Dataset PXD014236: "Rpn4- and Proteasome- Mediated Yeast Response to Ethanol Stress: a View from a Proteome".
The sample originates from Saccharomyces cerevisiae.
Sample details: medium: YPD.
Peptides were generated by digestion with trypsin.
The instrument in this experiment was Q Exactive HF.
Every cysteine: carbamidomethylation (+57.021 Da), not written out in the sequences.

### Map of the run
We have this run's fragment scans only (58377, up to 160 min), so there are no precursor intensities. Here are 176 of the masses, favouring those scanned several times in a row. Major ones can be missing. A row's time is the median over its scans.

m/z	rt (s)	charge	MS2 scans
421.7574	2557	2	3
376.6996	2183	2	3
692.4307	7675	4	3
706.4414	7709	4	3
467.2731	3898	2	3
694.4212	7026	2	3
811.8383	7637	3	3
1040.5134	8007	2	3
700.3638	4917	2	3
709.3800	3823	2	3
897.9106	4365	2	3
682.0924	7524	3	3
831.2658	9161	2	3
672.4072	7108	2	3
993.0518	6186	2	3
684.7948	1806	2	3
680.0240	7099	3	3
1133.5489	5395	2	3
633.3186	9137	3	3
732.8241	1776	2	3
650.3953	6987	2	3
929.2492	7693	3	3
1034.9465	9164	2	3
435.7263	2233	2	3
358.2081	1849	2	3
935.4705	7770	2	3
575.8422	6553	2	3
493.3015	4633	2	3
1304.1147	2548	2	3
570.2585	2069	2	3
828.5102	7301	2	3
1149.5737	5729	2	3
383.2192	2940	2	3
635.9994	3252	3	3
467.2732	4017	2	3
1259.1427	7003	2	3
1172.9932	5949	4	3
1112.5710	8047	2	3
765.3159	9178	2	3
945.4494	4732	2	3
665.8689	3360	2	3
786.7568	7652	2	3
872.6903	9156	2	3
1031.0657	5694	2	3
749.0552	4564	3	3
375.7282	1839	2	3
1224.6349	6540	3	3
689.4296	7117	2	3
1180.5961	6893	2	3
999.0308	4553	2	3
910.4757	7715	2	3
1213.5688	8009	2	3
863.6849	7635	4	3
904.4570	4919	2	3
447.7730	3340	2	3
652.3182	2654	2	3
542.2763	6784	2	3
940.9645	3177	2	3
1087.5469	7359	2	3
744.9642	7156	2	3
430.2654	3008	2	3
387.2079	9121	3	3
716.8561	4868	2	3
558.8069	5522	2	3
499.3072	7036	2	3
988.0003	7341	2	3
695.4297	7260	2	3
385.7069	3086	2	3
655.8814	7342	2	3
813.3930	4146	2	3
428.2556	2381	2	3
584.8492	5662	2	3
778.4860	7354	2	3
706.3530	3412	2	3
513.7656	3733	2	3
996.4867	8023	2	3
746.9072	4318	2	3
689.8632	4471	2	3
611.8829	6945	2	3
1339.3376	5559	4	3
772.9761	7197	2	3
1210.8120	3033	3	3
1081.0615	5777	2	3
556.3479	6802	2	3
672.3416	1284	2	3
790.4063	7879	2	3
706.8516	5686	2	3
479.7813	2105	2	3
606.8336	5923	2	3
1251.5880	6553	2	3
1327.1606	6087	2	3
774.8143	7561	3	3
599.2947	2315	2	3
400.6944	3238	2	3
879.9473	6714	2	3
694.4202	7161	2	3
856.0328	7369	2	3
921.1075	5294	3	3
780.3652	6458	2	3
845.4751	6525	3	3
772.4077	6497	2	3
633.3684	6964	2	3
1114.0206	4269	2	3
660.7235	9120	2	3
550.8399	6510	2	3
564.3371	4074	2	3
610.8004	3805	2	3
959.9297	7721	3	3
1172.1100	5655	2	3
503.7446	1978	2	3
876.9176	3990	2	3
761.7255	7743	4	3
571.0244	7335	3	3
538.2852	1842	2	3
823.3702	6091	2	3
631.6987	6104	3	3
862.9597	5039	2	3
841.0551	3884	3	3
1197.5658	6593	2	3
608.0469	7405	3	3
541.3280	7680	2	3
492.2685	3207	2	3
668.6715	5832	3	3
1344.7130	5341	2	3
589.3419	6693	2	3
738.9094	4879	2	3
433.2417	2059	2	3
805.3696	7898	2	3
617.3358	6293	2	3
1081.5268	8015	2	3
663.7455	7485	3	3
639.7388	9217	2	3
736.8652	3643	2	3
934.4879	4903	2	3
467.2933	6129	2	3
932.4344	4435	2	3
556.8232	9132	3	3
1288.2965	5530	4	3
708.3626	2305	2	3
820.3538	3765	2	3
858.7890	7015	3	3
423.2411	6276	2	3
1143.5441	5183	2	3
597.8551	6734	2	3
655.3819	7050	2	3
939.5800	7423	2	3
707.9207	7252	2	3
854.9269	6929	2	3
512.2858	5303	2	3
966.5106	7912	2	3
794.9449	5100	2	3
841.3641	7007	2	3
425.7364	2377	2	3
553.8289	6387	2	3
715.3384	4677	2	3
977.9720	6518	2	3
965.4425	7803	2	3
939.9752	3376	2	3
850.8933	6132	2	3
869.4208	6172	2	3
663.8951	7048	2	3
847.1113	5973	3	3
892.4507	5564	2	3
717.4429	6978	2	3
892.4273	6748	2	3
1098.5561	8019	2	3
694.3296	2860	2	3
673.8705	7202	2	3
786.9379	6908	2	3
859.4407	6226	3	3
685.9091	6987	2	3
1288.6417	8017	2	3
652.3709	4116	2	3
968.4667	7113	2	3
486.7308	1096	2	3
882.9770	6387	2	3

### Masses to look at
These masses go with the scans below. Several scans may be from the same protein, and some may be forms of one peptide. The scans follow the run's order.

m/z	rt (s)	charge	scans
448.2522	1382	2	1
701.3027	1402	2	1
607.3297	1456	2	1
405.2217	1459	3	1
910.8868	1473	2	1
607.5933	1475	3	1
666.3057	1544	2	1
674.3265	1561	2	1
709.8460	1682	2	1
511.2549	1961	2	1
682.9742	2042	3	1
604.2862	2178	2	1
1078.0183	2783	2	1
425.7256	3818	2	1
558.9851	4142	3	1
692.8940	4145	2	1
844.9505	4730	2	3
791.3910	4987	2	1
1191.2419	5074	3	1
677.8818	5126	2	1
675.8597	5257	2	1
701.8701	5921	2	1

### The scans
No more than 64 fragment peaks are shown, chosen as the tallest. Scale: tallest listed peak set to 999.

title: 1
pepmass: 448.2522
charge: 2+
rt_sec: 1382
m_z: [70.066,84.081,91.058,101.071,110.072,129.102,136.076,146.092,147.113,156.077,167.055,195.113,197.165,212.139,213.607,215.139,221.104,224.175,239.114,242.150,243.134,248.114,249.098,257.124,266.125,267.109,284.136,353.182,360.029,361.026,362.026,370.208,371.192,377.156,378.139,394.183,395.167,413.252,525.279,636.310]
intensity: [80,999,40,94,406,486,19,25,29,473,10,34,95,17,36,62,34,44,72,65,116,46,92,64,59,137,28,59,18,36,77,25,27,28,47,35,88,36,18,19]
Sequences that fit: {"KLEIQQH": "95%"}
Source protein: Large ribosomal subunit protein eL43A (RPL43A, P0CX25)
Fragment ions: 84.081 imm. K-NH3, 101.071 imm. Q, 110.072 imm. H, 156.077 y1, 224.175 b2-H2O, 266.125 y2-H2O, 267.109 y2-NH3, 284.136 y2, 353.182 int. EIQ-H2O, 370.208 int. IQQ, 371.192 int. EIQ, 394.183 y3-H2O, 395.167 y3-NH3, 525.279 y4, 636.310 y5-H2O

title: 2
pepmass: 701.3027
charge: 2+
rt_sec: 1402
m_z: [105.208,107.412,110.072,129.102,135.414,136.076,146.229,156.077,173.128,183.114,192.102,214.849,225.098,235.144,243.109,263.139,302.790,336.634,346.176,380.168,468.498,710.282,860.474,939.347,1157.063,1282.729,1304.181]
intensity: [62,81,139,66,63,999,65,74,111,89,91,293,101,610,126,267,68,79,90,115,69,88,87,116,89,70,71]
Sequences that fit: {"VYTVDNSQDHSH": "99%"}
Source protein: 1,3-beta-glucanosyltransferase GAS5 (GAS5, Q08193)
Fragment ions: 110.072 imm. H, 136.076 imm. Y, 156.077 y1, 225.098 y2-H2O, 235.144 a2, 243.109 y2, 263.139 b2, 346.176 b3-H2O, 380.168 y3, 710.282 y6, 939.347 y8

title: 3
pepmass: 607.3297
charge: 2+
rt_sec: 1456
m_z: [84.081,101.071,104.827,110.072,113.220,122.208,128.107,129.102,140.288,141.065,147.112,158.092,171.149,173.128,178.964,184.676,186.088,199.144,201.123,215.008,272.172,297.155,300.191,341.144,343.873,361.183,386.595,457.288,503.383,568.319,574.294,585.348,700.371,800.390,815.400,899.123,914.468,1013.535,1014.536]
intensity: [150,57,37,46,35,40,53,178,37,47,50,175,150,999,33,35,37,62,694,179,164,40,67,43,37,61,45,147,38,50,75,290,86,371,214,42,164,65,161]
Sequences that fit: {"TVVVDDQGKPR": "99%"}
Source protein: Pre-rRNA-processing protein PNO1 (PNO1, Q99216)
Fragment ions: 84.081 imm. K-NH3, 101.071 imm. Q, 158.092 y1-NH3, 171.149 int. VV-CO, 173.128 a2, 186.088 int. QG, 199.144 int. VV, 201.123 b2, 272.172 y2, 300.191 b3, 457.288 y4, 568.319 y5-NH3, 585.348 y5, 700.371 y6, 815.400 y7, 914.468 y8, 1013.535 y9

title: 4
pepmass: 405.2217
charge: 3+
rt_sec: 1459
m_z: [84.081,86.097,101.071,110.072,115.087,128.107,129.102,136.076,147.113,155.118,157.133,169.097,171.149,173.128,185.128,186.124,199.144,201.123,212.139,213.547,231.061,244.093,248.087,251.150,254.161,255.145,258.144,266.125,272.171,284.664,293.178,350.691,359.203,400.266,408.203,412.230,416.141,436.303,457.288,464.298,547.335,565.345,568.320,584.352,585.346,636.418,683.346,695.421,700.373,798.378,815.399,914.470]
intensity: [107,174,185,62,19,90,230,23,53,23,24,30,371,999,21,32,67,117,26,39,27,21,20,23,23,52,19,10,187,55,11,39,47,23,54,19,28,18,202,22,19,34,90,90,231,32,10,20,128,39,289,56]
Same neutral mass as scan 3, at another charge and at about the same time. Shared peaks include that scan's b2, y2, y4, y5, y6, y7 and y8.
Sequences that fit: {"TVVVDDQGKPR": "99%"}
Source protein: Pre-rRNA-processing protein PNO1 (PNO1, Q99216)
Fragment ions: 84.081 imm. K-NH3, 101.071 imm. Q, 171.149 int. VV-CO, 173.128 a2, 186.124 int. GK, 199.144 int. VV, 201.123 b2, 231.061 int. DD, 244.093 int. DQ, 254.161 y2-H2O, 255.145 y2-NH3, 272.171 y2, 284.664 y5-NH3(2+), 293.178 y5(2+), 350.691 y6(2+), 400.266 y3, 408.203 y7(2+), 416.141 int. DDQG, 457.288 y4, 568.320 y5-NH3, 585.346 y5, 683.346 y6-NH3, 700.373 y6, 798.378 y7-NH3, 815.399 y7, 914.470 y8

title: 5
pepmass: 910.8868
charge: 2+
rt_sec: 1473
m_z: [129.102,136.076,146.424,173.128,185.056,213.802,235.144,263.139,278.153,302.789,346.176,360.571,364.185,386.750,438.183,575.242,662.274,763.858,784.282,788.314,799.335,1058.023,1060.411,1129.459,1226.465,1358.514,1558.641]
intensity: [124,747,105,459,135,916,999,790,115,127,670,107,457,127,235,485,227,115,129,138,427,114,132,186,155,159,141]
Compared with scan 2, this peptide measures about 419.17 Da heavier. The peaks in common include scan 2's b2. Moved by the same mass: that scan's y1 to 575.242 (y4 here), y2 to 662.274 (y5 here), y3 to 799.335 (y6 here), y6 to 1129.459 (y9 here), y8 to 1358.514 (y11 here).
Sequences that fit: {"VYTVDNSQDHSHCMK": "99%"}
Source protein: 1,3-beta-glucanosyltransferase GAS5 (GAS5, Q08193)
Fragment ions: 129.102 y1-H2O, 136.076 imm. Y, 235.144 a2, 263.139 b2, 278.153 y2, 346.176 b3-H2O, 364.185 b3, 438.183 y3, 575.242 y4, 662.274 y5, 799.335 y6, 1129.459 y9, 1226.465 y10-NH3, 1358.514 y11, 1558.641 y13

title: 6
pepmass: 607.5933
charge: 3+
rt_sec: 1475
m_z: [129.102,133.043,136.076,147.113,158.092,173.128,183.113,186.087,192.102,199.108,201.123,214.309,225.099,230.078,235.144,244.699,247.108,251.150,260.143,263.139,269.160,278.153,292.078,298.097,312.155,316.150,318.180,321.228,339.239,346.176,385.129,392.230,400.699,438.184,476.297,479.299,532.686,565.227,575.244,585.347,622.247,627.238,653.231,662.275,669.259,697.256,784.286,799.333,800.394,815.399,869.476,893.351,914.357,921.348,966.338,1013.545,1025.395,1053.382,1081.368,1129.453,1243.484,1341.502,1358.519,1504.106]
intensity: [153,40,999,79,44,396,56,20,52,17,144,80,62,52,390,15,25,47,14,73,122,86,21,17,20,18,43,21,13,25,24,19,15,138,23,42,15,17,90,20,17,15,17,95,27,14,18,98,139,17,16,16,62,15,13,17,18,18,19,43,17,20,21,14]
Same neutral mass as scan 5, at another charge and at about the same time. Shared peaks include that scan's b2, y2, y3, y4, y5, y6, y9 and y11.
Sequences that fit: {"VYTVDNSQDHSHCMK": "99%"}
Source protein: 1,3-beta-glucanosyltransferase GAS5 (GAS5, Q08193)
Fragment ions: 129.102 y1-H2O, 133.043 imm. C(cam), 136.076 imm. Y, 147.113 y1, 173.128 int. TV-CO, 183.113 int. TV-H2O, 201.123 int. TV, 225.099 int. HS, 230.078 int. DN, 235.144 a2, 260.143 y2-H2O, 263.139 b2, 278.153 y2, 292.078 int. CM, 298.097 int. HC, 316.150 int. TVD, 346.176 b3-H2O, 385.129 int. SHC, 438.184 y3, 565.227 y9(2+), 575.244 y4, 622.247 y10(2+), 662.275 y5, 799.333 y6, 914.357 y7, 1025.395 y8-NH3, 1129.453 y9, 1243.484 y10, 1341.502 y11-NH3, 1358.519 y11

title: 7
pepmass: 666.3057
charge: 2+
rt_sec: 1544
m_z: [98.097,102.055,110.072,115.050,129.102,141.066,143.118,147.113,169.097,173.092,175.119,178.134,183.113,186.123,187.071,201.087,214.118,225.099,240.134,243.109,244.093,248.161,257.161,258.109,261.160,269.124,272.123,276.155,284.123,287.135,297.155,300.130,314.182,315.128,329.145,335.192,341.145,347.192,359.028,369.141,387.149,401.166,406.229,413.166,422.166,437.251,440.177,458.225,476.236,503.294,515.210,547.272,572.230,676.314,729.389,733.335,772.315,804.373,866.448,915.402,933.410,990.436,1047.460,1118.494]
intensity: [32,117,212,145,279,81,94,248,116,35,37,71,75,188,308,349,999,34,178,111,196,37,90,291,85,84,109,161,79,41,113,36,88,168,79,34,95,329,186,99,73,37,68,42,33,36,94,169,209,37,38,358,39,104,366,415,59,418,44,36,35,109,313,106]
Sequences that fit: {"GGVAGGEAGEAEAEK": "99%"}
Source protein: Large ribosomal subunit protein P1A (RPP1A, P05318)
Fragment ions: 102.055 imm. E, 115.050 b2, 129.102 y1-H2O, 147.113 y1, 173.092 int. EA-CO, 186.123 a3, 187.071 int. GE, 201.087 int. EA, 214.118 b3, 244.093 int. GGE, 258.109 int. GEA, 272.123 int. AEA, 276.155 y2, 315.128 int. AGGE, 329.145 int. AGEA, 347.192 y3, 387.149 int. EAGE, 401.166 int. EAEA, 458.225 y4-H2O, 476.236 y4, 547.272 y5, 676.314 y6, 733.335 y7, 804.373 y8, 915.402 y9-H2O, 933.410 y9, 990.436 y10, 1047.460 y11, 1118.494 y12

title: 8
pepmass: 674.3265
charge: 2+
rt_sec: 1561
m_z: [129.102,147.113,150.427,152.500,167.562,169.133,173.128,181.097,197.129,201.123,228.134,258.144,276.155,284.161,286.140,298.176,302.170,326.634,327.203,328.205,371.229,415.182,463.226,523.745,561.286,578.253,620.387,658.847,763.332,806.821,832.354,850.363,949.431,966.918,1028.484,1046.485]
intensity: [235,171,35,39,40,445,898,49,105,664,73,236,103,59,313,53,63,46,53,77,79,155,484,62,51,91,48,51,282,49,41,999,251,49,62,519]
Sequences that fit: {"TVTPVSGQDGGSSR": "99%"}
Source protein: Pre-rRNA-processing protein PNO1 (PNO1, Q99216)
Fragment ions: 169.133 int. PV-CO, 173.128 a2, 197.129 int. PV, 201.123 b2, 284.161 b3-H2O, 298.176 int. VTP, 302.170 b3, 463.226 y5, 523.745 y11(2+), 578.253 y6, 763.332 y8, 832.354 y9-H2O, 850.363 y9, 949.431 y10, 1046.485 y11

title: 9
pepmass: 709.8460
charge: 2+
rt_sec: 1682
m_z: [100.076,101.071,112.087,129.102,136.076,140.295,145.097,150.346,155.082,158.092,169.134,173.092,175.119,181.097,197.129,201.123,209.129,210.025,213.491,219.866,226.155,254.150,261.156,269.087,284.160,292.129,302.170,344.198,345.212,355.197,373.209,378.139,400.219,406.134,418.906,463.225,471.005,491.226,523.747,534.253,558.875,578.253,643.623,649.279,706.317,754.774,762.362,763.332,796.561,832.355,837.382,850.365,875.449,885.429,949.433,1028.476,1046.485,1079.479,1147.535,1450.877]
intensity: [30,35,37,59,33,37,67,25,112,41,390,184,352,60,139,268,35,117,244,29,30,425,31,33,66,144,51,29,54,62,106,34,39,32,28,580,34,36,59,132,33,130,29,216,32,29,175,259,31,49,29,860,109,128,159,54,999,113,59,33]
Relative to scan 8, this peptide measures about 71.04 Da heavier. Shared peaks include that scan's y5, y6, y8, y9, y10, y11 and y11(2+). Shifted by that mass: that scan's b3 to 373.209 (b4 here).
Sequences that fit: {"ATVTPVSGQDGGSSR": "99%"}
Source protein: Pre-rRNA-processing protein PNO1 (PNO1, Q99216)
Fragment ions: 101.071 imm. Q, 112.087 imm. R-NH3, 145.097 a2, 155.082 b2-H2O, 158.092 y1-NH3, 169.134 int. PV-CO, 173.092 b2, 175.119 y1, 197.129 int. PV, 201.123 int. TV, 254.150 b3-H2O, 284.160 int. PVS, 302.170 int. TVT, 345.212 a4, 355.197 b4-H2O, 373.209 b4, 463.225 y5, 523.747 y11(2+), 578.253 y6, 706.317 y7, 763.332 y8, 832.355 y9-H2O, 850.365 y9, 949.433 y10, 1028.476 y11-H2O, 1046.485 y11, 1147.535 y12

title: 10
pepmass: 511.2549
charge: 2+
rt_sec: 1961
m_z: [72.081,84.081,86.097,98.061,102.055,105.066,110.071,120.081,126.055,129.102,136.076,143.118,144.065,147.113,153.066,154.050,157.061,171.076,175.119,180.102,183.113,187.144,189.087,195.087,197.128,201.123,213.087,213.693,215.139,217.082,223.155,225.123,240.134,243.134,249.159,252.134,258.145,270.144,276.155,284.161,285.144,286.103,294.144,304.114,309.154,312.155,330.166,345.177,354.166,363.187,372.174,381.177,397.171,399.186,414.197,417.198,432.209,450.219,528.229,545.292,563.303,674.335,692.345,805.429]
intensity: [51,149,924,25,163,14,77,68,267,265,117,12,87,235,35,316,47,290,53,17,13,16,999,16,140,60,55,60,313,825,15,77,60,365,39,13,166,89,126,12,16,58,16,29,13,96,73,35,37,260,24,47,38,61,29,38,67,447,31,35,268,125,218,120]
Sequences that fit: {"SEIEISSEK": "99%"}
Source protein: Large ribosomal subunit protein P1A (RPP1A, P05318)
Fragment ions: 84.081 imm. K-NH3, 86.097 imm. L/I, 102.055 imm. E, 129.102 y1-H2O, 147.113 y1, 183.113 int. IS-H2O, 189.087 a2, 201.123 int. IS, 215.139 int. EI-CO, 217.082 b2, 225.123 int. EI-H2O, 243.134 int. EI, 258.145 y2-H2O, 276.155 y2, 286.103 int. SSE-H2O, 304.114 int. SSE, 312.155 b3-H2O, 330.166 b3, 345.177 y3-H2O, 354.166 int. EIE-H2O, 363.187 y3, 372.174 int. EIE, 417.198 int. EISS, 432.209 y4-H2O, 450.219 y4, 545.292 y5-H2O, 563.303 y5, 674.335 y6-H2O, 692.345 y6, 805.429 y7

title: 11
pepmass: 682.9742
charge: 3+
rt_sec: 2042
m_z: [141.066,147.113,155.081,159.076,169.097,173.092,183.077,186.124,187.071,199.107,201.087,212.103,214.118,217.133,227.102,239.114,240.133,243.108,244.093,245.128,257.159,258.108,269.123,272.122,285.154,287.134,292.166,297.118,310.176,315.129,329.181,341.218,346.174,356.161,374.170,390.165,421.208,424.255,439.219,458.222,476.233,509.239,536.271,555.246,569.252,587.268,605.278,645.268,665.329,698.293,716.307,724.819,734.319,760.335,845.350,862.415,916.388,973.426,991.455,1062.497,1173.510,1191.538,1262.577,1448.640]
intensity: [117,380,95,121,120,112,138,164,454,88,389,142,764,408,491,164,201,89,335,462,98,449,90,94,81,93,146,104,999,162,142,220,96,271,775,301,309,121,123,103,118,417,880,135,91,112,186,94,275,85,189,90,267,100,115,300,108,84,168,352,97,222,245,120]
Against scan 7, the neutral mass is about 715.30 Da heavier. Shared peaks include that scan's b3 and y1. Shifted by that mass: that scan's y2 to 991.455 (y8 here), y3 to 1062.497 (y9 here), y4 to 1191.538 (y10 here), y5 to 1262.577 (y11 here), y7 to 1448.640 (y13 here).
Sequences that fit: {"GGVAGGEAGEAEAEKEEEEAK": "99%"}
Source protein: Large ribosomal subunit protein P1A (RPP1A, P05318)
Fragment ions: 147.113 y1, 186.124 a3, 214.118 b3, 244.093 int. GGE, 257.159 a4, 258.108 int. GEA, 272.122 int. AEA, 285.154 b4, 315.129 int. AGGE, 329.181 y3-H2O, 458.222 y4-H2O, 476.233 y4, 587.268 y5-H2O, 605.278 y5, 716.307 y6-H2O, 724.819 y13(2+), 734.319 y6, 760.335 y14(2+), 862.415 y7, 991.455 y8, 1062.497 y9, 1173.510 y10-H2O, 1191.538 y10, 1262.577 y11, 1448.640 y13

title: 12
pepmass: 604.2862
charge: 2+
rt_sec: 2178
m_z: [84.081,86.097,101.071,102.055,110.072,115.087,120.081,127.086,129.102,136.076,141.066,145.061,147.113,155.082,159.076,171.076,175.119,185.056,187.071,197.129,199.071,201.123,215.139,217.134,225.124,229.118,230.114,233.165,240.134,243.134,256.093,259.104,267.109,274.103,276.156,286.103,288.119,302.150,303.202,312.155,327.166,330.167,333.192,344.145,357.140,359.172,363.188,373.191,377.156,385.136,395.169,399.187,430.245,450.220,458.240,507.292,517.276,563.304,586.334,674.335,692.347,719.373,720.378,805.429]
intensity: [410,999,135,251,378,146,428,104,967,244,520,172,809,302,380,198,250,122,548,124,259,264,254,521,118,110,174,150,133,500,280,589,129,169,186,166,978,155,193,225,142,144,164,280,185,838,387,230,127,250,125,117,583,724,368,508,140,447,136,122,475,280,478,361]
Compared with scan 10, this peptide measures about 186.06 Da heavier. Recurring here: scan 10's y1, y2, y3, y4, y5, y6 and y7.
Sequences that fit: {"ADSEIEISSEK": "99%"}
Source protein: Large ribosomal subunit protein P1A (RPP1A, P05318)
Fragment ions: 84.081 imm. K-NH3, 86.097 imm. L/I, 102.055 imm. E, 129.102 y1-H2O, 147.113 y1, 159.076 a2, 187.071 b2, 256.093 b3-H2O, 274.103 b3, 276.156 y2, 312.155 int. SEI-H2O, 330.167 int. SEI, 363.188 y3, 385.136 b4-H2O, 450.220 y4, 563.304 y5, 674.335 y6-H2O, 692.347 y6, 805.429 y7

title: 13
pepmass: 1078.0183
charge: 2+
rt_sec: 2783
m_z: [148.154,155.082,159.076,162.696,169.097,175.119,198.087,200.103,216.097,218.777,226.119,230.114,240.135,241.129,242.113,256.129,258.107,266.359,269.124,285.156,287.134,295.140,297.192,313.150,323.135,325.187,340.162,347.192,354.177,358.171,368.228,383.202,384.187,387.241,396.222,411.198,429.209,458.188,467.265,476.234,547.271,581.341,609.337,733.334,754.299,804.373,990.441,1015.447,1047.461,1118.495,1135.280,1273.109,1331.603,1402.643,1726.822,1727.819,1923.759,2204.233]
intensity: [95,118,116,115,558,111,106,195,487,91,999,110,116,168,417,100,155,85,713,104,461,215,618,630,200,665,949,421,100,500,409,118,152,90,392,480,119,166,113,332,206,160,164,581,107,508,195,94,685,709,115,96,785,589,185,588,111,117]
Relative to scan 7, the neutral mass is about 823.43 Da heavier. Shared peaks include scan 7's y3, y4, y5, y7, y8, y10, y11 and y12.
Sequences that fit: {"SAGAAAPAGVAGGVAGGEAGEAEAEK": "99%"}
Source protein: Large ribosomal subunit protein P1A (RPP1A, P05318)
Fragment ions: 159.076 b2, 169.097 int. AP, 198.087 b3-H2O, 200.103 int. AGA, 216.097 b3, 226.119 int. PAG, 240.135 int. AAP, 258.107 int. GEA, 269.124 b4-H2O, 285.156 int. GVAG, 287.134 b4, 325.187 int. PAGV, 340.162 b5-H2O, 347.192 y3, 358.171 b5, 396.222 int. PAGVA, 411.198 b6-H2O, 429.209 b6, 476.234 y4, 547.271 y5, 733.334 y7, 804.373 y8, 990.441 y10, 1047.461 y11, 1118.495 y12, 1331.603 y15, 1402.643 y16, 1726.822 y20

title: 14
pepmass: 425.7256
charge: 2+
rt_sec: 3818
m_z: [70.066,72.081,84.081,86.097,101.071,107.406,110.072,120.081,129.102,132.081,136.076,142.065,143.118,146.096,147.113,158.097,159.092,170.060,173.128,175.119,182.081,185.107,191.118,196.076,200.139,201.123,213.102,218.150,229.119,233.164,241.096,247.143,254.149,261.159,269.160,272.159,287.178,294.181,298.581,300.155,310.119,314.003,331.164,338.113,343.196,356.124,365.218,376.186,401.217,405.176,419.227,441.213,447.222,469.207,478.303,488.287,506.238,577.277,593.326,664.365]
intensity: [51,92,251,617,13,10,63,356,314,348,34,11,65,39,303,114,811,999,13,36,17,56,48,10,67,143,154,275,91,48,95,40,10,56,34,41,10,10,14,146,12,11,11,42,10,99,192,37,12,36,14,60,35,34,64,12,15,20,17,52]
Sequences that fit: {"WADIFAK": "99%"}
Source protein: Large ribosomal subunit protein P1A (RPP1A, P05318)
Fragment ions: 84.081 imm. K-NH3, 86.097 imm. L/I, 120.081 imm. F, 129.102 y1-H2O, 147.113 y1, 159.092 imm. W, 200.139 y2-H2O, 201.123 y2-NH3, 218.150 y2, 229.119 int. DI, 233.164 int. IF-CO, 261.159 int. IF, 300.155 int. ADI, 365.218 y3, 376.186 int. DIF, 447.222 int. ADIF, 478.303 y4, 593.326 y5, 664.365 y6

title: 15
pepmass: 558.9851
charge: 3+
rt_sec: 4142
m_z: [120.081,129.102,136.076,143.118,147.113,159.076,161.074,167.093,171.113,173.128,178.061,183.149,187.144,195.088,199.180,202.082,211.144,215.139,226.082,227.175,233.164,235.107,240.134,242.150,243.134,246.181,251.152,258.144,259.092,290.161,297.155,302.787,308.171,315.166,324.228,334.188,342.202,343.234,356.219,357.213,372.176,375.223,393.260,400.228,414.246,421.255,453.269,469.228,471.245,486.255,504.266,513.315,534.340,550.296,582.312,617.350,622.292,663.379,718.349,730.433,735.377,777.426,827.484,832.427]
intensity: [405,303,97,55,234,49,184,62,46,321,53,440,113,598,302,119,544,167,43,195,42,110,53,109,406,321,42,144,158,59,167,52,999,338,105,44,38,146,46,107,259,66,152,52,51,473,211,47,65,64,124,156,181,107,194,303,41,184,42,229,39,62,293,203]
Sequences that fit: {"GHLIIENAPLIEEVK": "99%"}
Source protein: Ribosome quality control complex subunit 2 (RQC2, Q12532)
Fragment ions: 129.102 y1-H2O, 147.113 y1, 167.093 a2, 195.088 b2, 246.181 y2, 290.161 b3-H2O, 308.171 b3, 324.228 int. PLI, 356.219 int. IIE, 357.213 y3-H2O, 372.176 int. IEE, 375.223 y3, 393.260 a4, 414.246 y7(2+), 421.255 b4, 453.269 int. PLIE, 471.245 int. IEEV, 486.255 y4-H2O, 504.266 y4, 534.340 b5, 582.312 int. PLIEE, 617.350 y5, 663.379 b6, 730.433 y6, 777.426 b7, 827.484 y7

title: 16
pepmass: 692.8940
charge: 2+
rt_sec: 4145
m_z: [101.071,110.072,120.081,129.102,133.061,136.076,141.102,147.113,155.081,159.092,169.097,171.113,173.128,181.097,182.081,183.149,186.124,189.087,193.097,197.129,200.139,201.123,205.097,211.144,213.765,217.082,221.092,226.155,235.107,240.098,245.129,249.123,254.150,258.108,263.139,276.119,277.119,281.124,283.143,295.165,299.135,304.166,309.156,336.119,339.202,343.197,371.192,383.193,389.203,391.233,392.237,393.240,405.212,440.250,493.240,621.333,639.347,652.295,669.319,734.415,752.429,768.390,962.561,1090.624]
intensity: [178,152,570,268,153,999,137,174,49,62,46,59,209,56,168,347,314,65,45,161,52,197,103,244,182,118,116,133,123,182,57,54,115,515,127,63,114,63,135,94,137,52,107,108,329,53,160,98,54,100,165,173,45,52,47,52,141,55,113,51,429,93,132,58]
Sequences that fit: {"KPSPQTIPIQIY": "99%"}
Source protein: Nucleoporin NUP57 (NUP57, P48837)
Fragment ions: 101.071 imm. Q, 136.076 imm. Y, 182.081 y1, 226.155 b2, 295.165 y2, 339.202 int. PIQ, 343.197 int. QTI, 405.212 y3-H2O, 440.250 int. PQTI, 621.333 b6-H2O, 639.347 b6, 734.415 b7-H2O, 752.429 b7, 962.561 b9, 1090.624 b10

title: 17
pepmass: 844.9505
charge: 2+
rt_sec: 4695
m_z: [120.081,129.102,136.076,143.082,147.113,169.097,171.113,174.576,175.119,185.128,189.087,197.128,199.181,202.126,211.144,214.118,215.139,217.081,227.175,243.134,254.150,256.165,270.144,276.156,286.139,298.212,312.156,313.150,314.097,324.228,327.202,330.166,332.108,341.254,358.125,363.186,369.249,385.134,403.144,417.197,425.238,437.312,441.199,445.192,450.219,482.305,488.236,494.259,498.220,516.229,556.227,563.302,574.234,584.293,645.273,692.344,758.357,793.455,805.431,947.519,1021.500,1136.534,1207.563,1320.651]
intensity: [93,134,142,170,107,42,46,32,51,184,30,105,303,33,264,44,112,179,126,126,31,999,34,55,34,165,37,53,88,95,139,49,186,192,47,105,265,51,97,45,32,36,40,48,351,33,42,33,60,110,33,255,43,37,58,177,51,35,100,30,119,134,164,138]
Against scan 12, the neutral mass is about 481.33 Da heavier. Recurring here: scan 12's y1, y2, y3, y4, y5, y6 and y7.
Sequences that fit: {"AALILADSEIEISSEK": "99%"}
Source protein: Large ribosomal subunit protein P1A (RPP1A, P05318)
Fragment ions: 129.102 y1-H2O, 143.082 b2, 147.113 y1, 185.128 int. AL, 189.087 int. SE-CO, 199.181 int. LI-CO, 215.139 int. EI-CO, 217.081 int. SE, 227.175 int. LI, 243.134 int. EI, 256.165 b3, 276.156 y2, 298.212 int. ALI, 312.156 int. SEI-H2O, 314.097 int. DSE-H2O, 330.166 int. SEI, 332.108 int. DSE, 341.254 a4, 363.186 y3, 369.249 b4, 403.144 int. ADSE, 417.197 int. EISS, 445.192 int. DSEI, 450.219 y4, 563.302 y5, 692.344 y6, 805.431 y7, 1021.500 y9, 1136.534 y10, 1207.563 y11, 1320.651 y12

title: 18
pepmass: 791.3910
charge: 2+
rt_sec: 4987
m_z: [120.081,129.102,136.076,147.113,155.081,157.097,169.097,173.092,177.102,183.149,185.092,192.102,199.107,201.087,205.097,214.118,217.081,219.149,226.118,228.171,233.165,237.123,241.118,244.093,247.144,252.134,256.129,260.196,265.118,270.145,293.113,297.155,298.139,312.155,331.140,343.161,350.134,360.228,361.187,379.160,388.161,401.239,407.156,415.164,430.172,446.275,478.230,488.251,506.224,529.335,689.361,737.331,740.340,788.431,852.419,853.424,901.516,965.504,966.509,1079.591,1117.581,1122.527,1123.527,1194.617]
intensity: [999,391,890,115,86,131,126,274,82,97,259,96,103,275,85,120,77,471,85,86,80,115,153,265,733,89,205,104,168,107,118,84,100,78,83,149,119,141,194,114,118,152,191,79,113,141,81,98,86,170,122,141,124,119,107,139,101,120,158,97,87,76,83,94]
Sequences that fit: {"AEYTSELVNEWIK": "99%"}
Source protein: Ribosome quality control complex subunit 2 (RQC2, Q12532)
Fragment ions: 129.102 y1-H2O, 136.076 imm. Y, 147.113 y1, 173.092 a2, 201.087 b2, 260.196 y2, 343.161 int. VNE, 430.172 int. NEW, 446.275 y3, 689.361 y5, 788.431 y6, 901.516 y7, 1117.581 y9

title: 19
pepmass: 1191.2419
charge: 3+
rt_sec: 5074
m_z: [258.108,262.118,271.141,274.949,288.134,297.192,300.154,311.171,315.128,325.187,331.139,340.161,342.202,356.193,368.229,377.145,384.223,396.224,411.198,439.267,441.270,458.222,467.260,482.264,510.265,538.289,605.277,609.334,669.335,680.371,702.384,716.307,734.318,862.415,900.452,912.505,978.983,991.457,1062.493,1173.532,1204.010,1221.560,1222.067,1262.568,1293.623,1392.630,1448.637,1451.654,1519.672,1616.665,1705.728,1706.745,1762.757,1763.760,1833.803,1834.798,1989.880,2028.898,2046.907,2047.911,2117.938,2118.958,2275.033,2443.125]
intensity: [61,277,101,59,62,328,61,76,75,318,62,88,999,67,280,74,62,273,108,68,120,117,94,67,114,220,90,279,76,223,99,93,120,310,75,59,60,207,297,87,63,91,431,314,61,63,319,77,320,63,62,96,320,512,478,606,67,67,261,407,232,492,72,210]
Compared with scan 11, this peptide measures about 1524.80 Da heavier. Recurring here: that scan's y5, y6, y7, y8, y9, y11 and y13.
Sequences that fit: {"DLLVNFSAGAAAPAGVAGGVAGGEAGEAEAEKEEEEAK": "90%"}
Source protein: Large ribosomal subunit protein P1A (RPP1A, P05318)
Fragment ions: 258.108 int. GEA, 262.118 int. NF, 271.141 int. AGAA, 311.171 int. AAAP, 315.128 int. AGGE, 325.187 int. PAGV, 342.202 b3, 396.224 int. PAGVA, 441.270 b4, 458.222 y4-H2O, 538.289 b5-NH3, 605.277 y5, 702.384 b6, 716.307 y6-H2O, 734.318 y6, 862.415 y7, 900.452 b9-NH3, 991.457 y8, 1062.493 y9, 1173.532 y10-H2O, 1221.560 y26(2+), 1262.568 y11, 1448.637 y13, 1519.672 y14, 1705.728 y16, 1706.745 y16 isotope, 1762.757 y17, 1763.760 y17 isotope, 1833.803 y18, 1834.798 y18 isotope, 1989.880 y20, 2028.898 y21-H2O, 2046.907 y21, 2047.911 y21 isotope, 2117.938 y22, 2118.958 y22 isotope

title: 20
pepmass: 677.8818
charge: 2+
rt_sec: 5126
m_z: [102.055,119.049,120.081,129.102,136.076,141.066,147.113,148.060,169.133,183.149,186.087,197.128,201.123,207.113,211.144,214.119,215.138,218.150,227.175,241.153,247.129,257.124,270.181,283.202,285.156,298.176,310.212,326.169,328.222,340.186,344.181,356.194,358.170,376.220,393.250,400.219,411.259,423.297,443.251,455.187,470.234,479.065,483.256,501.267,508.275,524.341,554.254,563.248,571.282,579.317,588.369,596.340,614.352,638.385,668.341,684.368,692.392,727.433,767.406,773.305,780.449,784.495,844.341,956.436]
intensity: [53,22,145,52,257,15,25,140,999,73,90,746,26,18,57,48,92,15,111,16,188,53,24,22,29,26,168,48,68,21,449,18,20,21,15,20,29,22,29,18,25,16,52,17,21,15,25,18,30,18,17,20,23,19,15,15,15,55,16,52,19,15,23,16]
Sequences that fit: {"LLTLTNAANVPVE": "99%"}
Source protein: Large ribosomal subunit protein P1A (RPP1A, P05318)
Fragment ions: 102.055 imm. E, 148.060 y1, 227.175 b2, 247.129 y2, 257.124 int. NAA, 285.156 int. ANV, 310.212 b3-H2O, 326.169 y3-H2O, 328.222 b3, 344.181 y3, 356.194 int. AANV, 358.170 int. TNAA, 400.219 int. LTNA, 423.297 b4-H2O, 443.251 y4, 524.341 b5-H2O, 638.385 b6-H2O, 727.433 b7

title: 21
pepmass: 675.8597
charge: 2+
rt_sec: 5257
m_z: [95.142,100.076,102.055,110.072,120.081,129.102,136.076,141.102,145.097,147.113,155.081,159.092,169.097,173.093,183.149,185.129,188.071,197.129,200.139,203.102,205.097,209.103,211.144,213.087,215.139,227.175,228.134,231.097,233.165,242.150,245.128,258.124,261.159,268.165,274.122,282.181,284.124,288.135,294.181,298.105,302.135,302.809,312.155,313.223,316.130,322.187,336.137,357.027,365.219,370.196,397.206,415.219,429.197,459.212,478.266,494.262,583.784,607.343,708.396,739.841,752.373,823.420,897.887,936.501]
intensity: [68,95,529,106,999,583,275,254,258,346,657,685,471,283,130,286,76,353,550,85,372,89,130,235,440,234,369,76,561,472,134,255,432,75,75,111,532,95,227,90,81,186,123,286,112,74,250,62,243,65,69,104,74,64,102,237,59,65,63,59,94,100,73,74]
Sequences that fit: {"ATELLDTIEAFK": "99%"}
Source protein: Vacuolar protein sorting-associated protein VTA1 (VTA1, Q06263)
Fragment ions: 102.055 imm. E, 120.081 imm. F, 129.102 y1-H2O, 145.097 a2, 147.113 y1, 155.081 b2-H2O, 173.093 b2, 284.124 b3-H2O, 294.181 y2, 302.135 b3, 365.219 y3, 397.206 b4-H2O, 415.219 b4, 459.212 int. DTIE, 494.262 y4, 607.343 y5, 708.396 y6, 823.420 y7, 936.501 y8

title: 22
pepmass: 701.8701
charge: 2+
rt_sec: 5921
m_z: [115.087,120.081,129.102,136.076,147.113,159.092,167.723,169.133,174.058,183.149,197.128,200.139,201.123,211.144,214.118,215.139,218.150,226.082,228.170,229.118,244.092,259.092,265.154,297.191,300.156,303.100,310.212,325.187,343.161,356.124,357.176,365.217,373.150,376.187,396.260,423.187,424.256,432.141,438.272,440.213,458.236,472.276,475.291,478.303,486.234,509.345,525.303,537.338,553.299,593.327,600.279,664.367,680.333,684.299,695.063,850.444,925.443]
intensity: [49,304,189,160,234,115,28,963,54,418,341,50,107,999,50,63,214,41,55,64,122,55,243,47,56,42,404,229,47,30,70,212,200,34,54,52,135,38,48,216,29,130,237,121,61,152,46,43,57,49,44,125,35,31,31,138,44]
Relative to scan 14, this peptide measures about 552.29 Da heavier. The peaks in common include that scan's y1, y2, y3, y4, y5 and y6.
Sequences that fit: {"PVENIWADIFAK": "99%"}
Source protein: Large ribosomal subunit protein P1A (RPP1A, P05318)
Fragment ions: 120.081 imm. F, 129.102 y1-H2O, 147.113 y1, 159.092 imm. W, 169.133 a2, 197.128 b2, 200.139 y2-H2O, 201.123 y2-NH3, 218.150 y2, 226.082 int. EN-H2O, 229.118 int. VE, 244.092 int. EN, 300.156 int. ADI, 343.161 int. VEN, 357.176 int. ENI, 365.217 y3, 373.150 int. WAD, 376.187 int. DIF, 423.187 b4-NH3, 440.213 b4, 478.303 y4, 486.234 int. IWAD, 525.303 a5, 553.299 b5, 593.327 y5, 664.367 y6, 850.444 y7, 925.443 b8

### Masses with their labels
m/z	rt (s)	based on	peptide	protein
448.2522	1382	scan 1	KLEIQQH	RPL43A
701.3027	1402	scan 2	VYTVDNSQDHSH	GAS5
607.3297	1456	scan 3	TVVVDDQGKPR	PNO1
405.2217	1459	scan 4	TVVVDDQGKPR	PNO1
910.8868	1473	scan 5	VYTVDNSQDHSHCMK	GAS5
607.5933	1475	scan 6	VYTVDNSQDHSHCMK	GAS5
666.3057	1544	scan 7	GGVAGGEAGEAEAEK	RPP1A
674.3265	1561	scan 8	TVTPVSGQDGGSSR	PNO1
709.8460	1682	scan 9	ATVTPVSGQDGGSSR	PNO1
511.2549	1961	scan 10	SEIEISSEK	RPP1A
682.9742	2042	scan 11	GGVAGGEAGEAEAEKEEEEAK	RPP1A
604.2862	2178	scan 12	ADSEIEISSEK	RPP1A
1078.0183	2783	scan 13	SAGAAAPAGVAGGVAGGEAGEAEAEK	RPP1A
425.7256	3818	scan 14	WADIFAK	RPP1A
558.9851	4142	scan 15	GHLIIENAPLIEEVK	RQC2
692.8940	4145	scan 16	KPSPQTIPIQIY	NUP57
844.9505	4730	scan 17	AALILADSEIEISSEK	RPP1A
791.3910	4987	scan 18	AEYTSELVNEWIK	RQC2
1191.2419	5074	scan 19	DLLVNFSAGAAAPAGVAGGVAGGEAGEAEAEKEEEEAK	RPP1A
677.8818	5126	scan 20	LLTLTNAANVPVE	RPP1A
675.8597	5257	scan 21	ATELLDTIEAFK	VTA1
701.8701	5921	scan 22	PVENIWADIFAK	RPP1A

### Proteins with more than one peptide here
- Scans 2, 5 and 6: 2 peptides of 1,3-beta-glucanosyltransferase GAS5 (GAS5, Q08193). These scans cover residues 88-102 of its 484 residues.
- Scans 3, 4, 8 and 9: 3 peptides of Pre-rRNA-processing protein PNO1 (PNO1, Q99216). These scans cover residues 10-24 and 70-80 of its 274 residues.
- Scans 7, 10, 11, 12, 13, 14, 17, 19, 20 and 22: 10 peptides of Large ribosomal subunit protein P1A (RPP1A, P05318). These scans cover residues 10-47 and 56-93 of its 106 residues.
- Scans 15 and 18: 2 peptides of Ribosome quality control complex subunit 2 (RQC2, Q12532). These scans cover residues 174-186 and 389-403 of its 1038 residues.